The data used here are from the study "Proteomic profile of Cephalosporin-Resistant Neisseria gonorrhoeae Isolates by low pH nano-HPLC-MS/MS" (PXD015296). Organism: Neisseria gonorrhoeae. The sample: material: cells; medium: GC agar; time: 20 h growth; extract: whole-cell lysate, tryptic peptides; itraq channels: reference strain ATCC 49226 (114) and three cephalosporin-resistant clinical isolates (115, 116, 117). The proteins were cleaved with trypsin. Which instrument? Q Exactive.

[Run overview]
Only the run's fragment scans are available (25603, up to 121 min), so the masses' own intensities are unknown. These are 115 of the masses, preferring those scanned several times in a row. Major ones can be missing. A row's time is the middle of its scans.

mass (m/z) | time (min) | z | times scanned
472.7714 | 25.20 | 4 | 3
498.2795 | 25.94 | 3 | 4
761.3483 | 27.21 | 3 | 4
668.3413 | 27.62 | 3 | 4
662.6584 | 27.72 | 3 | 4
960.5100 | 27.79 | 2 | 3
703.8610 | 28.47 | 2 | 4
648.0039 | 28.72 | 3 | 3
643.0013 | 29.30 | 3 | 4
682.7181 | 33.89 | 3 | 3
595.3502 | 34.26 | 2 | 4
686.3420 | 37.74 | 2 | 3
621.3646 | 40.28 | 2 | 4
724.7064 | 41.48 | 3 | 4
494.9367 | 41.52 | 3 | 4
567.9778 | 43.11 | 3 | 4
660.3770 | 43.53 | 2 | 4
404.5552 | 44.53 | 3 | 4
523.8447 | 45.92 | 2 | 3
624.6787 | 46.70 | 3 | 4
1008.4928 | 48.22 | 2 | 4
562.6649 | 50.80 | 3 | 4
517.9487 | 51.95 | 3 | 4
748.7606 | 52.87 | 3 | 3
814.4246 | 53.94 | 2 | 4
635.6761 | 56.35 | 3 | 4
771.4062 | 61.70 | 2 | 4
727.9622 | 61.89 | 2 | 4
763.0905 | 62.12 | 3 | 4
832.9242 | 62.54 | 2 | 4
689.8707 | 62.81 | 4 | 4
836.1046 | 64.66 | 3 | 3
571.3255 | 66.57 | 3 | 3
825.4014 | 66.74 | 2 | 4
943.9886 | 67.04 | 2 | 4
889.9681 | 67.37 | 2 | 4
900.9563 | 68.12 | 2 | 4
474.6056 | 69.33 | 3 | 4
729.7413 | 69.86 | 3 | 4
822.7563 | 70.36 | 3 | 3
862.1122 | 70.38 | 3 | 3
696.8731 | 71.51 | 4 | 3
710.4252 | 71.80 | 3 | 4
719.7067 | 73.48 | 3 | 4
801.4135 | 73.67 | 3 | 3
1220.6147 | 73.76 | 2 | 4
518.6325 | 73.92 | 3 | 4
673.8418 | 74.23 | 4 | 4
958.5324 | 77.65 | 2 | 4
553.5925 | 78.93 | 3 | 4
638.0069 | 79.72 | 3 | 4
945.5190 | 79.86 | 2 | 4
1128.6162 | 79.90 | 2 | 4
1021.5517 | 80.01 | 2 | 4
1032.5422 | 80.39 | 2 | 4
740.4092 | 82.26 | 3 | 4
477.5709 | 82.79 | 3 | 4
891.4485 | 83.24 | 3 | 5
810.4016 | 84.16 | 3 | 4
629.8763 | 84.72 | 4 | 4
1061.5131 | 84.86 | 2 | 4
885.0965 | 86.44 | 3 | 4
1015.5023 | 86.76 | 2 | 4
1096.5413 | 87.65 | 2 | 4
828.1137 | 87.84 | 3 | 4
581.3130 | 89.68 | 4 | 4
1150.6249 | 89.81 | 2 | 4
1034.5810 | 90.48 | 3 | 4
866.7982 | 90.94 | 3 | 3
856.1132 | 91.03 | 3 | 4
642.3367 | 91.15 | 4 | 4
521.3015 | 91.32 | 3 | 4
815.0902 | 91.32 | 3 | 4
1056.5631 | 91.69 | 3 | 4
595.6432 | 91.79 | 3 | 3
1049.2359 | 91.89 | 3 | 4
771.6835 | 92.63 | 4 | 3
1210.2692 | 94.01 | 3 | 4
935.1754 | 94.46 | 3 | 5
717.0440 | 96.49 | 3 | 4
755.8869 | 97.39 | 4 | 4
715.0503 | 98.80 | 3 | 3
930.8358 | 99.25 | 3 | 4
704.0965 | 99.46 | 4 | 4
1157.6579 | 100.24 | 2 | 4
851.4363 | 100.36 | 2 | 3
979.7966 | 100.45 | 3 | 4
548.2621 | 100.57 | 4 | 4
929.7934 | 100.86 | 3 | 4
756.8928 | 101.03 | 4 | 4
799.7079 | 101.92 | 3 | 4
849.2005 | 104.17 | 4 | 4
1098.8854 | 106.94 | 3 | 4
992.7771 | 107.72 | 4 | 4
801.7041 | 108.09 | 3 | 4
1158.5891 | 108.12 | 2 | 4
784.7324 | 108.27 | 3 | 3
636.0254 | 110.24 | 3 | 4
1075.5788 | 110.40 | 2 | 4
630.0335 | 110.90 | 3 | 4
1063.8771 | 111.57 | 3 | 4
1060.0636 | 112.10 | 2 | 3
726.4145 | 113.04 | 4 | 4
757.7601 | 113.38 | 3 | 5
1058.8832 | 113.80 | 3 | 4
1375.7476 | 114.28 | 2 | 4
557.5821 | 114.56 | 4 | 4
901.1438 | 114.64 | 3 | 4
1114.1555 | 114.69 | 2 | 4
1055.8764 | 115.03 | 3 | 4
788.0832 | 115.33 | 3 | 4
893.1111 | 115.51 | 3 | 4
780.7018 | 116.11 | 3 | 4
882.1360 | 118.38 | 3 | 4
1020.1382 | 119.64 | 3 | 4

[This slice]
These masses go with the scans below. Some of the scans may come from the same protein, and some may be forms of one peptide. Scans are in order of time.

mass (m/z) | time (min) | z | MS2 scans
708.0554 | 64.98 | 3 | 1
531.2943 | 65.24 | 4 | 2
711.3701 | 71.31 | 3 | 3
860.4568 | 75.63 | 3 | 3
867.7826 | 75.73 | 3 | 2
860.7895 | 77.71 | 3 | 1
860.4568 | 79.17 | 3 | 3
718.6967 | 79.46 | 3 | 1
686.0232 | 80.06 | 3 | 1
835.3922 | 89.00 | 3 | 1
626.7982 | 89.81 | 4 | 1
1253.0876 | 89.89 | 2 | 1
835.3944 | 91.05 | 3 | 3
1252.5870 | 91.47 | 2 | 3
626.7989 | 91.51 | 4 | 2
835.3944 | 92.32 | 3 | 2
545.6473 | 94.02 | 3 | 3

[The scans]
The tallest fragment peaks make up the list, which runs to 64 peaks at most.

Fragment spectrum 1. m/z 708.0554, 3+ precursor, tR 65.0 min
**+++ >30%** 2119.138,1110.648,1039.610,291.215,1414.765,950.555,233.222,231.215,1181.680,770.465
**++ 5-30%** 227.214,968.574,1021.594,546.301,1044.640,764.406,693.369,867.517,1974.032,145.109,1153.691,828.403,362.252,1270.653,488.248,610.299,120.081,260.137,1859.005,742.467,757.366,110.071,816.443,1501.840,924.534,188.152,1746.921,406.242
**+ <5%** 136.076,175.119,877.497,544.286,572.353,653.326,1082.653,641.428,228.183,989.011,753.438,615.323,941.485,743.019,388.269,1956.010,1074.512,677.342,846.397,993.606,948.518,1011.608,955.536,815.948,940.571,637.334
Fragment annotation: imm F = 120.081 | cleaved tag = 145.109 | y1 = 291.215 | y2 = 406.242 | y4-64 = 546.301 | y4 = 610.299 | b4 = 641.428 | y5-64 = 693.369 | a5 = 742.467 | b5-17 = 753.438 | y5 = 757.366 | y6-64 = 764.406 | b5 = 770.465 | y6 = 828.403 | b6 = 867.517 | y7-64 = 877.497 | a7 = 940.571 | y7 = 941.485 | b7-18 = 950.555 | b7 = 968.574 | a8 = 1011.608 | b8-18 = 1021.594 | b8 = 1039.610 | b9 = 1110.648 | b10 = 1181.680
Sequence: (+144.10)-RIINEPTAAALAFGM(+15.99)DK(+144.10) - 99%
Source protein: Chaperone protein DnaK (dnaK, Q5F6W5)
Likely interfering peptide: (+144.10)-DLDETQLDALRDQVAK(+144.10), charge 3, m/z 706.71; its peaks: y2 = 362.252 | b3 = 488.248 | b6 = 846.397 | b8 = 1074.512 | y12 = 1501.840 | y15 = 1859.005

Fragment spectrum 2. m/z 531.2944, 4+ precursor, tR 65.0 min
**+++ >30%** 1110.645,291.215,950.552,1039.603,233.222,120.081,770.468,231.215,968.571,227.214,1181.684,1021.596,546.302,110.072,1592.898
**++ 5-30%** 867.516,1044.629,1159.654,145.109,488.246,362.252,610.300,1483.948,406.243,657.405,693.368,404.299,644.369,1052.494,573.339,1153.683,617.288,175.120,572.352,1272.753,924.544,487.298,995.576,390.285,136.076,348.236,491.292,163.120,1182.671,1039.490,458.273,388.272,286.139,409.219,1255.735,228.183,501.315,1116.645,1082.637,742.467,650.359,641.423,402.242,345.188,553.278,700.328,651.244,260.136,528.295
Same neutral mass as scan 1, in a different charge state and at about the same time. Recurring here: scan 1's b6, b7, b8, b9, b10, y1, y2 and y4.
Fragment annotation: imm F = 120.081 | cleaved tag = 145.109 | y1 = 291.215 | y2 = 406.243 | y4-64 = 546.302 | y3 = 553.278 | y4 = 610.300 | b4 = 641.423 | y5-64 = 693.368 | a5 = 742.467 | b5 = 770.468 | b6 = 867.516 | b7-18 = 950.552 | b7 = 968.571 | b8-18 = 1021.596 | b8 = 1039.603 | b9 = 1110.645 | a10 = 1153.683 | b10 = 1181.684
Sequence: (+144.10)-RIINEPTAAALAFGM(+15.99)DK(+144.10) - 99%
Source protein: Chaperone protein DnaK (dnaK, Q5F6W5)
Likely interfering peptide: (+144.10)-DLDETQLDALRDQVAK(+144.10), charge 4, m/z 530.29; its peaks: y2 = 362.252 | b3 = 488.246 | b4 = 617.288 | y8 = 1044.629 | y9 = 1159.654

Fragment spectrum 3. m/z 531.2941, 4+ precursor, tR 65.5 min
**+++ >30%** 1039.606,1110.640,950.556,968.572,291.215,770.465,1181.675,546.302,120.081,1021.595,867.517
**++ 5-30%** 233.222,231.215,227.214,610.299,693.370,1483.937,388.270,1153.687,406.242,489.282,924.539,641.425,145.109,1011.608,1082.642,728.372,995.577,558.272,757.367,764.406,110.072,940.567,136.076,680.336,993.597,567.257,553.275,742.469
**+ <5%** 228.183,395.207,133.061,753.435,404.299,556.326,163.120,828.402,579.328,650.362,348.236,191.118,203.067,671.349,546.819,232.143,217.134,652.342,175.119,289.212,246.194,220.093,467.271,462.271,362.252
The same precursor as scan 2. The peaks in common include scan 2's b7, b8, b9, b10, y1, y2, y3 and y4.
Fragment annotation: imm F = 120.081 | cleaved tag = 145.109 | y1 = 291.215 | y2 = 406.242 | y3-64 = 489.282 | y4-64 = 546.302 | b9-18^2 = 546.819 | y3 = 553.275 | y4 = 610.299 | b4 = 641.425 | y5-64 = 693.370 | a5 = 742.469 | b5-17 = 753.435 | y5 = 757.367 | y6-64 = 764.406 | b5 = 770.465 | y6 = 828.402 | b6 = 867.517 | a7 = 940.567 | b7-18 = 950.556 | b7 = 968.572 | a8 = 1011.608 | b8-18 = 1021.595 | b8 = 1039.606 | a9 = 1082.642 | b9 = 1110.640 | a10 = 1153.687 | b10 = 1181.675
Sequence: (+144.10)-RIINEPTAAALAFGM(+15.99)DK(+144.10) - 99%
Source protein: Chaperone protein DnaK (dnaK, Q5F6W5)

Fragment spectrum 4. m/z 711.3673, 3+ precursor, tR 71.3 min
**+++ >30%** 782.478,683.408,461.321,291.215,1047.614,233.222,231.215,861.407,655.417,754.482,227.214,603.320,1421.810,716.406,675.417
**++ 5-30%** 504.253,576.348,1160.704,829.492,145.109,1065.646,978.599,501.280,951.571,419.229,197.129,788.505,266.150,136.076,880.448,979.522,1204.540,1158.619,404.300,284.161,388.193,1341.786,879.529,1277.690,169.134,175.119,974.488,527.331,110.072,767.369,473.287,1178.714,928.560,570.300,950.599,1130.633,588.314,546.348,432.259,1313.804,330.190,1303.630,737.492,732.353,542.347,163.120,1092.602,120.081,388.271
Fragment annotation: cleaved tag = 145.109 | y1 = 175.119 | b3 = 388.193 | a4 = 473.287 | b4 = 501.280 | y5 = 504.253 | b5-18 = 570.300 | b5 = 588.314 | y6 = 603.320 | y7 = 716.406 | y8 = 829.492 | b8 = 861.407 | y9 = 928.560 | b9 = 974.488 | y11 = 1158.619 | b11 = 1204.540 | b12 = 1303.630
Sequence: (+144.10)-DAGLSTGDIDDVILVGGQSR - 99%
Source protein: Chaperone protein DnaK (dnaK, Q5F6W5)

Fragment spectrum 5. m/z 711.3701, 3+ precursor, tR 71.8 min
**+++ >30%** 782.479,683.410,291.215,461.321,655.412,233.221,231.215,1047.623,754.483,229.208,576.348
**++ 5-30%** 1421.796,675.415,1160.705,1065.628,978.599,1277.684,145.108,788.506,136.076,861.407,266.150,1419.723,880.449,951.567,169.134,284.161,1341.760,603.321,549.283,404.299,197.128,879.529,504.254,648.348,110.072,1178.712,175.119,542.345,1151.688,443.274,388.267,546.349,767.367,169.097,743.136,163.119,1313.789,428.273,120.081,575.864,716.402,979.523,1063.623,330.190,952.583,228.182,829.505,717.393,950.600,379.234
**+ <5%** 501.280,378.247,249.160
Same precursor as scan 4. Shared peaks include that scan's b4, b8, y1, y5, y6 and y7.
Fragment annotation: cleaved tag = 145.108 | y1 = 175.119 | b4 = 501.280 | y5 = 504.254 | y6 = 603.321 | y7 = 716.402 | b8 = 861.407
Sequence: (+144.10)-DAGLSTGDIDDVILVGGQSR - 90%
Source protein: Chaperone protein DnaK (dnaK, Q5F6W5)

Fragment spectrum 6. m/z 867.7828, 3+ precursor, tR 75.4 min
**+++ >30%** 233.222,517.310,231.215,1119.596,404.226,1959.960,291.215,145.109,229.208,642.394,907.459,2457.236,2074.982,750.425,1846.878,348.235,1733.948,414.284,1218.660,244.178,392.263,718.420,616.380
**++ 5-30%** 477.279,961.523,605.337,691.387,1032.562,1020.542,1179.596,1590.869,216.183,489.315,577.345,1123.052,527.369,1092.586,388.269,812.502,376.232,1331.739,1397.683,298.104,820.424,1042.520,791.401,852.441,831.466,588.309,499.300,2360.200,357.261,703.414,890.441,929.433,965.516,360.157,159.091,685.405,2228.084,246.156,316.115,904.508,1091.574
Fragment annotation: no assignments
Sequence: no confident match

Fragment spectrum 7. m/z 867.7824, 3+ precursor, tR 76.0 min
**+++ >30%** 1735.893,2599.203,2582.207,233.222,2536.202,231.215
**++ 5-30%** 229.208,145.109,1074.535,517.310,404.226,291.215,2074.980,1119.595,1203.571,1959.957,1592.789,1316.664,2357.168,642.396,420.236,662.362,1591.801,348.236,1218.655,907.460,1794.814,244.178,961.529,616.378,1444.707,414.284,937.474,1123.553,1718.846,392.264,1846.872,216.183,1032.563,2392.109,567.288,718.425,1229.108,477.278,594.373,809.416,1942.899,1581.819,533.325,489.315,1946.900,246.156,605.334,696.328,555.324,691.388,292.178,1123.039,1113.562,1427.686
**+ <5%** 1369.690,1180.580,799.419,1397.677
Fragment annotation: no assignments
Sequence: unknown

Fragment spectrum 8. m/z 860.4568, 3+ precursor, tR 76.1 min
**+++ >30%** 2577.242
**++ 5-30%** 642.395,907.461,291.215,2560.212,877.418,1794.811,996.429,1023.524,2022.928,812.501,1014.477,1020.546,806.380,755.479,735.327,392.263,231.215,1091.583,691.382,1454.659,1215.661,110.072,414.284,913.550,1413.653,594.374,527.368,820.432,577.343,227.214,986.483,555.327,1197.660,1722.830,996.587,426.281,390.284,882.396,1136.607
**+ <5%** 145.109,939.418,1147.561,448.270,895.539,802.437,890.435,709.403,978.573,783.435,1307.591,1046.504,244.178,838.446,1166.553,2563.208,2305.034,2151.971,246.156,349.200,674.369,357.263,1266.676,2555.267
Fragment annotation: cleaved tag = 145.109 | b1 = 244.178 | y1 = 291.215 | b2 = 357.263 | y2 = 392.263 | b3 = 414.284 | b4 = 527.368 | y4 = 577.343 | b5 = 642.395 | y5 = 691.382 | b6 = 755.479 | b7 = 812.501 | y6 = 820.432 | y7-17 = 890.435 | b8-18 = 895.539 | y7 = 907.461 | b8 = 913.550 | b9-18 = 996.587 | y8 = 1020.546 | y9 = 1091.583 | b11-18 = 1197.660 | b11 = 1215.661
Sequence: (+144.10)-VIGIDLGTTNSC(+57.02)LAISENGQTK(+144.10) - 99%
Source protein: Chaperone protein DnaK (dnaK, Q5F6W5)
Likely interfering peptide: (+144.10)-ESTSGEFGGLGM(+15.99)EIGQEDGFVK(+144.10), charge 3, m/z 860.08; its peaks: y2 = 390.284 | y4 = 594.374 | y5 = 709.403 | b6 = 735.327 | y6 = 838.446 | b7 = 882.396 | b8 = 939.418 | y8 = 1023.524 | y9 = 1136.607 | b11 = 1166.553

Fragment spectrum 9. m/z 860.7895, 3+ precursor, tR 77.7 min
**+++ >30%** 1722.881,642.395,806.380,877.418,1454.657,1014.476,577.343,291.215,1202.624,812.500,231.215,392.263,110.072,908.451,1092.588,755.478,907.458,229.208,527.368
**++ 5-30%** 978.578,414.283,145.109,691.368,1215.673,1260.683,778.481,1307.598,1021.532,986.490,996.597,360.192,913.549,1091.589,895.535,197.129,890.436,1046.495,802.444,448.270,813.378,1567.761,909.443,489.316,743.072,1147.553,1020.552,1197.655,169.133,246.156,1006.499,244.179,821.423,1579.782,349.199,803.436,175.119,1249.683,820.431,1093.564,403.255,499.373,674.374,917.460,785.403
Fragment annotation: cleaved tag = 145.109 | b1 = 244.179 | y1 = 291.215 | y2 = 392.263 | b3 = 414.283 | a4 = 499.373 | b4 = 527.368 | y4 = 577.343 | b5 = 642.395 | b6 = 755.478 | b7 = 812.500 | y6 = 820.431 | y7-17 = 890.436 | b8-18 = 895.535 | y7 = 907.458 | b8 = 913.549 | y8 = 1020.552 | y9 = 1091.589 | y9 isotope = 1092.588 | b11-18 = 1197.655 | b11 = 1215.673
Sequence: (+144.10)-VIGIDLGTTNSC(+57.02)LAISENGQTK(+144.10) at M+1 - 80% or (+144.10)-VIGIDLGTTNSC(+57.02)LAISEN(+0.98)GQTK(+144.10) - 5%
Source protein: Chaperone protein DnaK (dnaK, Q5F6W5)

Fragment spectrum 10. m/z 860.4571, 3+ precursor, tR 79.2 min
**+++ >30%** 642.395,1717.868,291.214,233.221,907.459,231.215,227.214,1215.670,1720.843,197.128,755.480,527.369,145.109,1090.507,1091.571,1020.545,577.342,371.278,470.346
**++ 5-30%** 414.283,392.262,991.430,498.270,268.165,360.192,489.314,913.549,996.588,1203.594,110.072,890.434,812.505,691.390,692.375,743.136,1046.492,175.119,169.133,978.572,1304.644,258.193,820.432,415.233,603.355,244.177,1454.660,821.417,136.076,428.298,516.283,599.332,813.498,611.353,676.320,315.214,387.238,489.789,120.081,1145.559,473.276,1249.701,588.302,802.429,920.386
The same precursor as scan 8, but 3 min later. Recurring here: that scan's y1, y2, y4, y5, y6, y7, y8 and y9.
Fragment annotation: cleaved tag = 145.109 | b1 = 244.177 | y1 = 291.214 | y2 = 392.262 | b3 = 414.283 | b4 = 527.369 | y4 = 577.342 | b5 = 642.395 | y5 = 691.390 | b6 = 755.480 | b7 = 812.505 | y6 = 820.432 | y7-17 = 890.434 | y7 = 907.459 | b8 = 913.549 | b9-18 = 996.588 | y8 = 1020.545 | y9 = 1091.571 | b11 = 1215.670
Sequence: (+144.10)-VIGIDLGTTNSC(+57.02)LAISENGQTK(+144.10) - 99%
Source protein: Chaperone protein DnaK (dnaK, Q5F6W5)

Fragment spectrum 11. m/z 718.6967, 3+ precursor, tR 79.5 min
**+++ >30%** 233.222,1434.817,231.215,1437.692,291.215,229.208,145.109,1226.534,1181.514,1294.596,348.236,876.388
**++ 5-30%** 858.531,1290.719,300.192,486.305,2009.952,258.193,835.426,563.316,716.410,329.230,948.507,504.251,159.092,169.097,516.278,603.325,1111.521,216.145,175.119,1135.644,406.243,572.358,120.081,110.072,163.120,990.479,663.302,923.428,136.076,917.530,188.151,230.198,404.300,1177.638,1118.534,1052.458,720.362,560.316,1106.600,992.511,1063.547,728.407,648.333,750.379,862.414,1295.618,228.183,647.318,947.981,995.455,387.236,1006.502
Fragment annotation: cleaved tag = 145.109 | y1 = 175.119 | y8-18^2 = 406.243 | y5 = 504.251 | y6 = 603.325 | y7 = 716.410 | y19^2 = 947.981 | b10 = 1111.521 | b11 = 1226.534
Sequence: (+144.10)-DAGLSTGDIDDVILVGGQSR with a sodium ion in place of a proton (+21.982 Da) (unlocalised) - 40%
Source protein: Chaperone protein DnaK (dnaK, Q5F6W5), if the peptide is right

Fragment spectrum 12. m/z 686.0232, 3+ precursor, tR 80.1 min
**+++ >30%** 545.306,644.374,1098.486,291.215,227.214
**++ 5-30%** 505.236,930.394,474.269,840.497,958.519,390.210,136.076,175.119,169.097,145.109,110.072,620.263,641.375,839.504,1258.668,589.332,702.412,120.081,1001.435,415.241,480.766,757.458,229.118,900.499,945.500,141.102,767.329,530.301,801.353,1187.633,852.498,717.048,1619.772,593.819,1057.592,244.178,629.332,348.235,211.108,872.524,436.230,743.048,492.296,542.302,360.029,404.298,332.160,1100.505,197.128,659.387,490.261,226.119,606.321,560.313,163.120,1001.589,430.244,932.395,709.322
Fragment annotation: imm F = 120.081 | imm Y = 136.076 | int(PA-28) = 141.102 | cleaved tag = 145.109 | int(PA) = 169.097 | y1 = 175.119 | int(VP) = 197.128 | b1 = 244.178 | int(PAY) = 332.160 | y3 = 390.210 | b3 = 474.269 | y4 = 505.236 | b4 = 545.306 | y5 = 620.263 | b5 = 644.374 | b6 = 757.458 | y6 = 767.329 | b7-18 = 840.497 | y7 = 930.394 | y8 = 1001.435 | y9 = 1098.486
Sequence: (+144.10)-VTEAVITVPAYFN(+0.98)DSQR at M+1 - 90%
Source protein: Chaperone protein DnaK (dnaK, Q5F6W5)

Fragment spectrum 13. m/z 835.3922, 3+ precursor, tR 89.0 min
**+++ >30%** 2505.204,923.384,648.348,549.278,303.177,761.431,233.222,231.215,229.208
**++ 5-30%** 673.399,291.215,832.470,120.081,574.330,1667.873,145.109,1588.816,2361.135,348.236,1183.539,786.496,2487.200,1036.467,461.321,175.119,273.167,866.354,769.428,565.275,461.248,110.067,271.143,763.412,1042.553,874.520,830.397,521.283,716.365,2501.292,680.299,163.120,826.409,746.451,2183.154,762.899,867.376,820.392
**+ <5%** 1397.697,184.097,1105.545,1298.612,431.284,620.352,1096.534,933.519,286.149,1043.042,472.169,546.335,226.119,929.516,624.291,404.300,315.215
Fragment annotation: imm F = 120.081 | cleaved tag = 145.109 | y1 = 175.119 | b1 = 273.167 | y2-17 = 286.149 | y2 = 303.177 | a3 = 521.283 | b3 = 549.278 | y4 = 565.275 | a4 = 620.352 | b4 = 648.348 | y5 = 680.299 | b5 = 761.431 | b6 = 832.470 | y8 = 923.384 | b7 = 933.519 | y9 = 1036.467 | y10 = 1183.539
Sequence: (+144.10)-QFEVLATN(+0.98)GDTFLGGEDFDQR - 90%
Source protein: Chaperone protein DnaK (dnaK, Q5F6W5)

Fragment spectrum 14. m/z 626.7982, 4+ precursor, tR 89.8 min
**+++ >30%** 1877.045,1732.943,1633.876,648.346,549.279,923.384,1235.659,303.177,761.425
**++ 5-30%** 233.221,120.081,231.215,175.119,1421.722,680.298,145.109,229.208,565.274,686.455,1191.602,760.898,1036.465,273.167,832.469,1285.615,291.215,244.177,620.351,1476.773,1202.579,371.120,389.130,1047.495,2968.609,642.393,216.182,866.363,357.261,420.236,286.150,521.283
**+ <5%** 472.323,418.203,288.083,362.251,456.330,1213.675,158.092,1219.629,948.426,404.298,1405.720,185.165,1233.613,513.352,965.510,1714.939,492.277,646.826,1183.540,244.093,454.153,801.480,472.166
The same neutral mass as scan 13, at another charge. Recurring here: that scan's b6, y1, y2, y4, y5, y8, y9 and y10.
Fragment annotation: imm F = 120.081 | cleaved tag = 145.109 | y1-17 = 158.092 | y1 = 175.119 | int(GGE) = 244.093 | b1 = 273.167 | y2-17 = 286.150 | int(N(+0.98)GD) = 288.083 | y2 = 303.177 | int(TN(+0.98)GD) = 389.130 | y3 = 418.203 | b2 = 420.236 | a3 = 521.283 | b3 = 549.279 | y4 = 565.274 | a4 = 620.351 | b4 = 648.346 | y5 = 680.298 | b5 = 761.425 | b6 = 832.469 | y7 = 866.363 | y8 = 923.384 | y9 = 1036.465 | y10 = 1183.540 | b10-18 = 1202.579
Sequence: (+144.10)-QFEVLATN(+0.98)GDTFLGGEDFDQR - 90%
Source protein: Chaperone protein DnaK (dnaK, Q5F6W5)

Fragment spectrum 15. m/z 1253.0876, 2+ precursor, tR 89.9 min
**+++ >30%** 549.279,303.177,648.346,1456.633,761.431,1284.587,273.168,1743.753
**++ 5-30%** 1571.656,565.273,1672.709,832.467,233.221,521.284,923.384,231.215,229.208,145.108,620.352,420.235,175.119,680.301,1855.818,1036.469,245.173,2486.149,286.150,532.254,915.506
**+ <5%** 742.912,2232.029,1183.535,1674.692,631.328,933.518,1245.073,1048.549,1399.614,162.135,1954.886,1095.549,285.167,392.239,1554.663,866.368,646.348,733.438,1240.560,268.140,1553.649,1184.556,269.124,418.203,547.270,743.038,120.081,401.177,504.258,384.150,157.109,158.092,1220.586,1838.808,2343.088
Fragment annotation: imm F = 120.081 | cleaved tag = 145.108 | y1-18 = 157.109 | y1-17 = 158.092 | y1 = 175.119 | a1 = 245.173 | b1 = 273.168 | y2-18 = 285.167 | y2-17 = 286.150 | y2 = 303.177 | a2 = 392.239 | y3-17 = 401.177 | y3 = 418.203 | b2 = 420.235 | a3 = 521.284 | b3-17 = 532.254 | b3 = 549.279 | y4 = 565.273 | a4 = 620.352 | b4 = 648.346 | y5 = 680.301 | a5 = 733.438 | b5 = 761.431 | b6 = 832.467 | y7 = 866.368 | b7-18 = 915.506 | y8 = 923.384 | b7 = 933.518 | y9 = 1036.469 | b8 = 1048.549 | y10 = 1183.535 | b10 = 1220.586 | y11 = 1284.587 | y12 = 1399.614 | y13 = 1456.633 | y14-18 = 1553.649 | y14-18 isotope = 1554.663 | y14 = 1571.656 | y15 = 1672.709 | y16 = 1743.753 | y17-18 = 1838.808 | y20 = 2232.029
Sequence: (+144.10)-QFEVLATN(+0.98)GDTFLGGEDFDQR at M+1 - 90%
Source protein: Chaperone protein DnaK (dnaK, Q5F6W5)

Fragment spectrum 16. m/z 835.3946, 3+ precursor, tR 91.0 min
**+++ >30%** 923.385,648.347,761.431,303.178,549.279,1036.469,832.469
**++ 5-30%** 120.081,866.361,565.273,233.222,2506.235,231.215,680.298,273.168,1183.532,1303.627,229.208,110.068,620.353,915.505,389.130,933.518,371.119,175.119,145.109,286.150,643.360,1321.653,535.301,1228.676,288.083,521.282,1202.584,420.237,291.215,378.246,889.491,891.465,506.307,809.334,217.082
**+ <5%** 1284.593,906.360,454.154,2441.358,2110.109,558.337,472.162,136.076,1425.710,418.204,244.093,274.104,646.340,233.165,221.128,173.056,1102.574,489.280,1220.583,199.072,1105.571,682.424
Same neutral mass as scan 14, in a different charge state. Shared peaks include that scan's y2, y3, y4, y5, y7, y8, y9 and y10.
Fragment annotation: imm F = 120.081 | cleaved tag = 145.109 | int(N(+0.98)G) = 173.056 | y1 = 175.119 | int(TN(+0.98)-18) = 199.072 | int(TN(+0.98)) = 217.082 | int(DQ) = 244.093 | b1 = 273.168 | int(TN(+0.98)G) = 274.104 | y2-17 = 286.150 | int(N(+0.98)GD) = 288.083 | y2 = 303.178 | int(TN(+0.98)GD) = 389.130 | y3 = 418.204 | b2 = 420.237 | a3 = 521.282 | b3 = 549.279 | y4 = 565.273 | a4 = 620.353 | b4 = 648.347 | y5 = 680.298 | b5 = 761.431 | b6 = 832.469 | y7 = 866.361 | y8-17 = 906.360 | b7-18 = 915.505 | y8 = 923.385 | b7 = 933.518 | y9 = 1036.469 | b9 = 1105.571 | y10 = 1183.532 | b10-18 = 1202.584 | b10 = 1220.583 | y11 = 1284.593 | b11-18 = 1303.627
Sequence: (+144.10)-QFEVLATN(+0.98)GDTFLGGEDFDQR - 95%
Source protein: Chaperone protein DnaK (dnaK, Q5F6W5)

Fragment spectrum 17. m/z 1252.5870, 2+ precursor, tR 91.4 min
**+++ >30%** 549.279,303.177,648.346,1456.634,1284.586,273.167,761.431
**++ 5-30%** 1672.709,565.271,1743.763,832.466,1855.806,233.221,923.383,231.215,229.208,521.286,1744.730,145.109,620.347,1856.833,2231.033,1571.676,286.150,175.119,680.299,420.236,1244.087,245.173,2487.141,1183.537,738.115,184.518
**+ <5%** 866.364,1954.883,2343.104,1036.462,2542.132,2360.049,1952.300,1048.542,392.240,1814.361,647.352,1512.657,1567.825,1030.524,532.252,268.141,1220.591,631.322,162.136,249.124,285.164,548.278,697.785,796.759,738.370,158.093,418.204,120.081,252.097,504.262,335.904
The same neutral mass as scan 16, in a different charge state and at about the same time. The peaks in common include scan 16's y3, y4, y5, y7, y8, y9, y10 and y11.
Fragment annotation: imm F = 120.081 | cleaved tag = 145.109 | y1-17 = 158.093 | y1 = 175.119 | a1 = 245.173 | int(TF) = 249.124 | b1 = 273.167 | y2-17 = 286.150 | y2 = 303.177 | a2 = 392.240 | y3 = 418.204 | b2 = 420.236 | a3 = 521.286 | b3-17 = 532.252 | b3 = 549.279 | y4 = 565.271 | b4-17 = 631.322 | b4 = 648.346 | y5 = 680.299 | b5 = 761.431 | b6 = 832.466 | y7 = 866.364 | y8 = 923.383 | b8-18 = 1030.524 | y9 = 1036.462 | b8 = 1048.542 | y10 = 1183.537 | b10 = 1220.591 | y11 = 1284.586 | y13 = 1456.634 | y15 = 1672.709 | y17 = 1856.833
Sequence: (+144.10)-QFEVLATN(+0.98)GDTFLGGEDFDQR - 99%
Source protein: Chaperone protein DnaK (dnaK, Q5F6W5)

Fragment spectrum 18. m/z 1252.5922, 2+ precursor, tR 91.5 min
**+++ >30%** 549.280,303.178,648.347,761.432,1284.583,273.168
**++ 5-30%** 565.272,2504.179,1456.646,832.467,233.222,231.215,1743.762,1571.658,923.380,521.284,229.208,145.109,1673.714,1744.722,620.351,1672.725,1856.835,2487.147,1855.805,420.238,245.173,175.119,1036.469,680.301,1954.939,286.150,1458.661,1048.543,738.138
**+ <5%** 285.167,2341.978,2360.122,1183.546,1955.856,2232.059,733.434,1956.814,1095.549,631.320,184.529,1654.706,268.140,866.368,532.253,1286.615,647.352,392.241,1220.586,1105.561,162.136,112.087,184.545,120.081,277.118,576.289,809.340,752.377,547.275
The same neutral mass as scan 14, in a different charge state, but 2 min later. The peaks in common include scan 14's y1, y2, y4, y5, y7, y8, y9 and y10.
Fragment annotation: imm R-17 = 112.087 | imm F = 120.081 | cleaved tag = 145.109 | y1 = 175.119 | a1 = 245.173 | b1 = 273.168 | int(FE) = 277.118 | y2-18 = 285.167 | y2-17 = 286.150 | y2 = 303.178 | a2 = 392.241 | b2 = 420.238 | a3 = 521.284 | b3-17 = 532.253 | b3 = 549.280 | y4 = 565.272 | a4 = 620.351 | b4-17 = 631.320 | b4 = 648.347 | y5 = 680.301 | a5 = 733.434 | b5 = 761.432 | y6 = 809.340 | b6 = 832.467 | y7 = 866.368 | y8 = 923.380 | y9 = 1036.469 | b8 = 1048.543 | b9 = 1105.561 | y10 = 1183.546 | b10 = 1220.586 | y11 = 1284.583 | y13 = 1456.646 | y14 = 1571.658 | y15-18 = 1654.706 | y15 = 1672.725 | y15 isotope = 1673.714 | y16 = 1743.762 | y17 = 1856.835 | p = 2504.179
Sequence: (+144.10)-QFEVLATN(+0.98)GDTFLGGEDFDQR - 99%
Source protein: Chaperone protein DnaK (dnaK, Q5F6W5)

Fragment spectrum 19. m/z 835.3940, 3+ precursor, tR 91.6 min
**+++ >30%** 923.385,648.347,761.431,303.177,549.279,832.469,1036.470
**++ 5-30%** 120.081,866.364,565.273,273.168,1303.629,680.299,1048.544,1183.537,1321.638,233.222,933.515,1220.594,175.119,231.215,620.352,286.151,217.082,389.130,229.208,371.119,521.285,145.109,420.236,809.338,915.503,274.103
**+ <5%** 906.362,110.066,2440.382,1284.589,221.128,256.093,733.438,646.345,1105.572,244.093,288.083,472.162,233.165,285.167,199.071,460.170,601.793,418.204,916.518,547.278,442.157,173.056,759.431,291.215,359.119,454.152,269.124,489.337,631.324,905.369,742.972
The same neutral mass as scan 17, at another charge and at about the same time. Recurring here: that scan's y3, y4, y5, y7, y8, y9, y10 and y11.
Fragment annotation: imm F = 120.081 | cleaved tag = 145.109 | int(N(+0.98)G) = 173.056 | y1 = 175.119 | int(TN(+0.98)-18) = 199.071 | int(TN(+0.98)) = 217.082 | int(DQ) = 244.093 | int(TN(+0.98)G-18) = 256.093 | b1 = 273.168 | int(TN(+0.98)G) = 274.103 | y2-18 = 285.167 | y2-17 = 286.151 | int(N(+0.98)GD) = 288.083 | y2 = 303.177 | int(GGED) = 359.119 | int(TN(+0.98)GD) = 389.130 | y3 = 418.204 | b2 = 420.236 | a3 = 521.285 | b3 = 549.279 | y4 = 565.273 | a4 = 620.352 | b4-17 = 631.324 | b4 = 648.347 | y5 = 680.299 | a5 = 733.438 | b5 = 761.431 | y6 = 809.338 | b6 = 832.469 | y7 = 866.364 | y8-18 = 905.369 | y8-17 = 906.362 | b7-18 = 915.503 | y8 = 923.385 | b7 = 933.515 | y9 = 1036.470 | b8 = 1048.544 | b9 = 1105.572 | y10 = 1183.537 | b10 = 1220.594 | y11 = 1284.589 | b11-18 = 1303.629 | b11 = 1321.638
Sequence: (+144.10)-QFEVLATN(+0.98)GDTFLGGEDFDQR - 99%
Source protein: Chaperone protein DnaK (dnaK, Q5F6W5)

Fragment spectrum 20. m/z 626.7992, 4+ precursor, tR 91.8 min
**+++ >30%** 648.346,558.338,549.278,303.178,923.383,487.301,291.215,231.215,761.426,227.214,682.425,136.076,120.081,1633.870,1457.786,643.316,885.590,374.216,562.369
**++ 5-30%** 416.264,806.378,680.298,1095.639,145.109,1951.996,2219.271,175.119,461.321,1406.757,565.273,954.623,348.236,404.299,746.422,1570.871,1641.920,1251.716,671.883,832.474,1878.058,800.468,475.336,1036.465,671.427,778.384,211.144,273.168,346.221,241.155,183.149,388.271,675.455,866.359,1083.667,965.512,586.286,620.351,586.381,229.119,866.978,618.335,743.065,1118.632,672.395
The same neutral mass as scan 18, in a different charge state and at about the same time. The peaks in common include that scan's b6, y1, y2, y4, y5, y7, y8 and y9.
Fragment annotation: imm F = 120.081 | cleaved tag = 145.109 | y1 = 175.119 | b1 = 273.168 | y2 = 303.178 | b3 = 549.278 | y4 = 565.273 | a4 = 620.351 | b4 = 648.346 | y5 = 680.298 | b5 = 761.426 | b6 = 832.474 | y7 = 866.359 | y8 = 923.383 | y9 = 1036.465
Sequence: (+144.10)-QFEVLATN(+0.98)GDTFLGGEDFDQR - 85% or (+144.10)-QFEVLATNGDTFLGGEDFDQR at M+1 - 5%
Source protein: Chaperone protein DnaK (dnaK, Q5F6W5)

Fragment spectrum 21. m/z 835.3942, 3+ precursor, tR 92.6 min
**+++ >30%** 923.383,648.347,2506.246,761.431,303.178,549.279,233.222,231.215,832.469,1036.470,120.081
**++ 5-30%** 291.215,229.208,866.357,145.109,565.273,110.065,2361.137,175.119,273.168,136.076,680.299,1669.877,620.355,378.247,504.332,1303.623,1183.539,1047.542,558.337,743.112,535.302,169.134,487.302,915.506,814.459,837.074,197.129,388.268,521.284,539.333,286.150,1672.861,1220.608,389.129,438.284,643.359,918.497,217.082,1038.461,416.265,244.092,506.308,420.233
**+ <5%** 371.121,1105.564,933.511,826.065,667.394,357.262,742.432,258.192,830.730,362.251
Same precursor as scan 19. The peaks in common include scan 19's y1, y2, y4, y5, y7, y8, y9 and y10.
Fragment annotation: imm F = 120.081 | cleaved tag = 145.109 | y1 = 175.119 | int(TN(+0.98)) = 217.082 | int(DQ) = 244.092 | b1 = 273.168 | y2-17 = 286.150 | y2 = 303.178 | int(TN(+0.98)GD) = 389.129 | b2 = 420.233 | a3 = 521.284 | b3 = 549.279 | y4 = 565.273 | a4 = 620.355 | b4 = 648.347 | y5 = 680.299 | b5 = 761.431 | b6-18 = 814.459 | b6 = 832.469 | y7 = 866.357 | b7-18 = 915.506 | y8 = 923.383 | b7 = 933.511 | y9 = 1036.470 | b9 = 1105.564 | y10 = 1183.539 | b11-18 = 1303.623
Sequence: (+144.10)-QFEVLATN(+0.98)GDTFLGGEDFDQR - 90%
Source protein: Chaperone protein DnaK (dnaK, Q5F6W5)

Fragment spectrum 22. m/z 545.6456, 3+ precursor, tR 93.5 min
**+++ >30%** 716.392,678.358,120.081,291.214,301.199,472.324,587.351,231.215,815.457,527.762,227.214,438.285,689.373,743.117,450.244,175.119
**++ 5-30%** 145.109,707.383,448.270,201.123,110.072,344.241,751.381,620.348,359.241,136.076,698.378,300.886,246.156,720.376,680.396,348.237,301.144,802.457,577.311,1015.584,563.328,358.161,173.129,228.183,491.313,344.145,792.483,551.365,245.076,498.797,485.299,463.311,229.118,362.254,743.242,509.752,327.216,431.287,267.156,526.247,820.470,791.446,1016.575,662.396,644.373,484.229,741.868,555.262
Fragment annotation: imm F = 120.081 | cleaved tag = 145.109 | y1 = 175.119 | y2 = 246.156 | b2-17 = 327.216 | int(VED) = 344.145 | b2 = 344.241 | int(EDL) = 358.161 | y3 = 359.241 | a3 = 463.311 | y4 = 472.324 | b3 = 491.313 | y5 = 587.351 | b4 = 620.348 | b5-18 = 689.373 | y6-18 = 698.378 | b5 = 707.383 | y6 = 716.392 | b6-18 = 802.457 | y7 = 815.457 | b6 = 820.470 | y9 = 1015.584
Sequence: AK(+144.10)FESLVEDLIAR - 99%
Source protein: Chaperone protein DnaK (dnaK, Q5F6W5)

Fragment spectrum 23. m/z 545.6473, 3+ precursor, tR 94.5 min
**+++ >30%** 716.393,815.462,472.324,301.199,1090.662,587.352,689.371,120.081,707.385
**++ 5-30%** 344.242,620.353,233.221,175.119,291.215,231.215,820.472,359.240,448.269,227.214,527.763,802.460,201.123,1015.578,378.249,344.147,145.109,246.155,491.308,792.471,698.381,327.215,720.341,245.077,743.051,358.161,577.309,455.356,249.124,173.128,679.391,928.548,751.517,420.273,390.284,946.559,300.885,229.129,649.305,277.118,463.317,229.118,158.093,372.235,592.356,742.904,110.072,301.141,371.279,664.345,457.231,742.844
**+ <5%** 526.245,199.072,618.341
The same precursor as scan 22. Shared peaks include that scan's y1, y2, y3, y4, y5, y6, y7 and y9.
Fragment annotation: imm F = 120.081 | cleaved tag = 145.109 | y1-17 = 158.093 | int(SL-28) = 173.128 | y1 = 175.119 | int(SL) = 201.123 | int(VE) = 229.118 | y2-17 = 229.129 | int(ED) = 245.077 | y2 = 246.155 | int(FE-28) = 249.124 | int(FE) = 277.118 | b2-17 = 327.215 | int(VED) = 344.147 | b2 = 344.242 | int(EDL) = 358.161 | y3 = 359.240 | int(K(+144.10)F) = 420.273 | int(LVED) = 457.231 | a3 = 463.317 | y4 = 472.324 | b3 = 491.308 | y5 = 587.352 | a4 = 592.356 | b4 = 620.353 | a5 = 679.391 | b5-18 = 689.371 | y6-18 = 698.381 | b5 = 707.385 | y6 = 716.393 | a6 = 792.471 | b6-18 = 802.460 | y7 = 815.462 | b6 = 820.472 | y8 = 928.548 | y9 = 1015.578
Sequence: AK(+144.10)FESLVEDLIAR - 99%
Source protein: Chaperone protein DnaK (dnaK, Q5F6W5)

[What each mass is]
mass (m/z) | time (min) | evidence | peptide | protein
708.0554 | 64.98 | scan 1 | (+144.10)-RIINEPTAAALAFGM(+15.99)DK(+144.10) | dnaK
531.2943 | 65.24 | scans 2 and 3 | (+144.10)-RIINEPTAAALAFGM(+15.99)DK(+144.10) | dnaK
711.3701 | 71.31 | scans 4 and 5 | (+144.10)-DAGLSTGDIDDVILVGGQSR | dnaK
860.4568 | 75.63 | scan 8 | (+144.10)-VIGIDLGTTNSC(+57.02)LAISENGQTK(+144.10) | dnaK
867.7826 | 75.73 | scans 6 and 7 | not assigned | -
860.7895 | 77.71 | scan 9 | (+144.10)-VIGIDLGTTNSC(+57.02)LAISENGQTK(+144.10) at M+1 (modification uncertain) | dnaK
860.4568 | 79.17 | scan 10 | (+144.10)-VIGIDLGTTNSC(+57.02)LAISENGQTK(+144.10) | dnaK
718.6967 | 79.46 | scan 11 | (+144.10)-DAGLSTGDIDDVILVGGQSR + a sodium ion in place of a proton (+21.982 Da) (site open) (only a guess) | dnaK, if the peptide is right
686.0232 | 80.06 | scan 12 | (+144.10)-VTEAVITVPAYFN(+0.98)DSQR at M+1 | dnaK
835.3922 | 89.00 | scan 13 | (+144.10)-QFEVLATN(+0.98)GDTFLGGEDFDQR | dnaK
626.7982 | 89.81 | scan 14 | (+144.10)-QFEVLATN(+0.98)GDTFLGGEDFDQR | dnaK
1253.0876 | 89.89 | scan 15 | (+144.10)-QFEVLATN(+0.98)GDTFLGGEDFDQR at M+1 | dnaK
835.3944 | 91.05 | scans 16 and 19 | (+144.10)-QFEVLATN(+0.98)GDTFLGGEDFDQR | dnaK
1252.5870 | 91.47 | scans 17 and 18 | (+144.10)-QFEVLATN(+0.98)GDTFLGGEDFDQR | dnaK
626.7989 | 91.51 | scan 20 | (+144.10)-QFEVLATN(+0.98)GDTFLGGEDFDQR | dnaK
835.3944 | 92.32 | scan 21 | (+144.10)-QFEVLATN(+0.98)GDTFLGGEDFDQR | dnaK
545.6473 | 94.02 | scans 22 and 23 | AK(+144.10)FESLVEDLIAR | dnaK

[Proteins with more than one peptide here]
- Scans 1, 2, 3, 4, 5, 8, 9, 10, 12, 13, 14, 15, 16, 17, 18, 19, 20, 21, 22 and 23: 6 peptides of Chaperone protein DnaK (dnaK, Q5F6W5). These scans cover residues 4-25, 135-151, 167-183, 216-236, 304-316 and 327-346 of its 642 residues. Scan 11 may belong here too.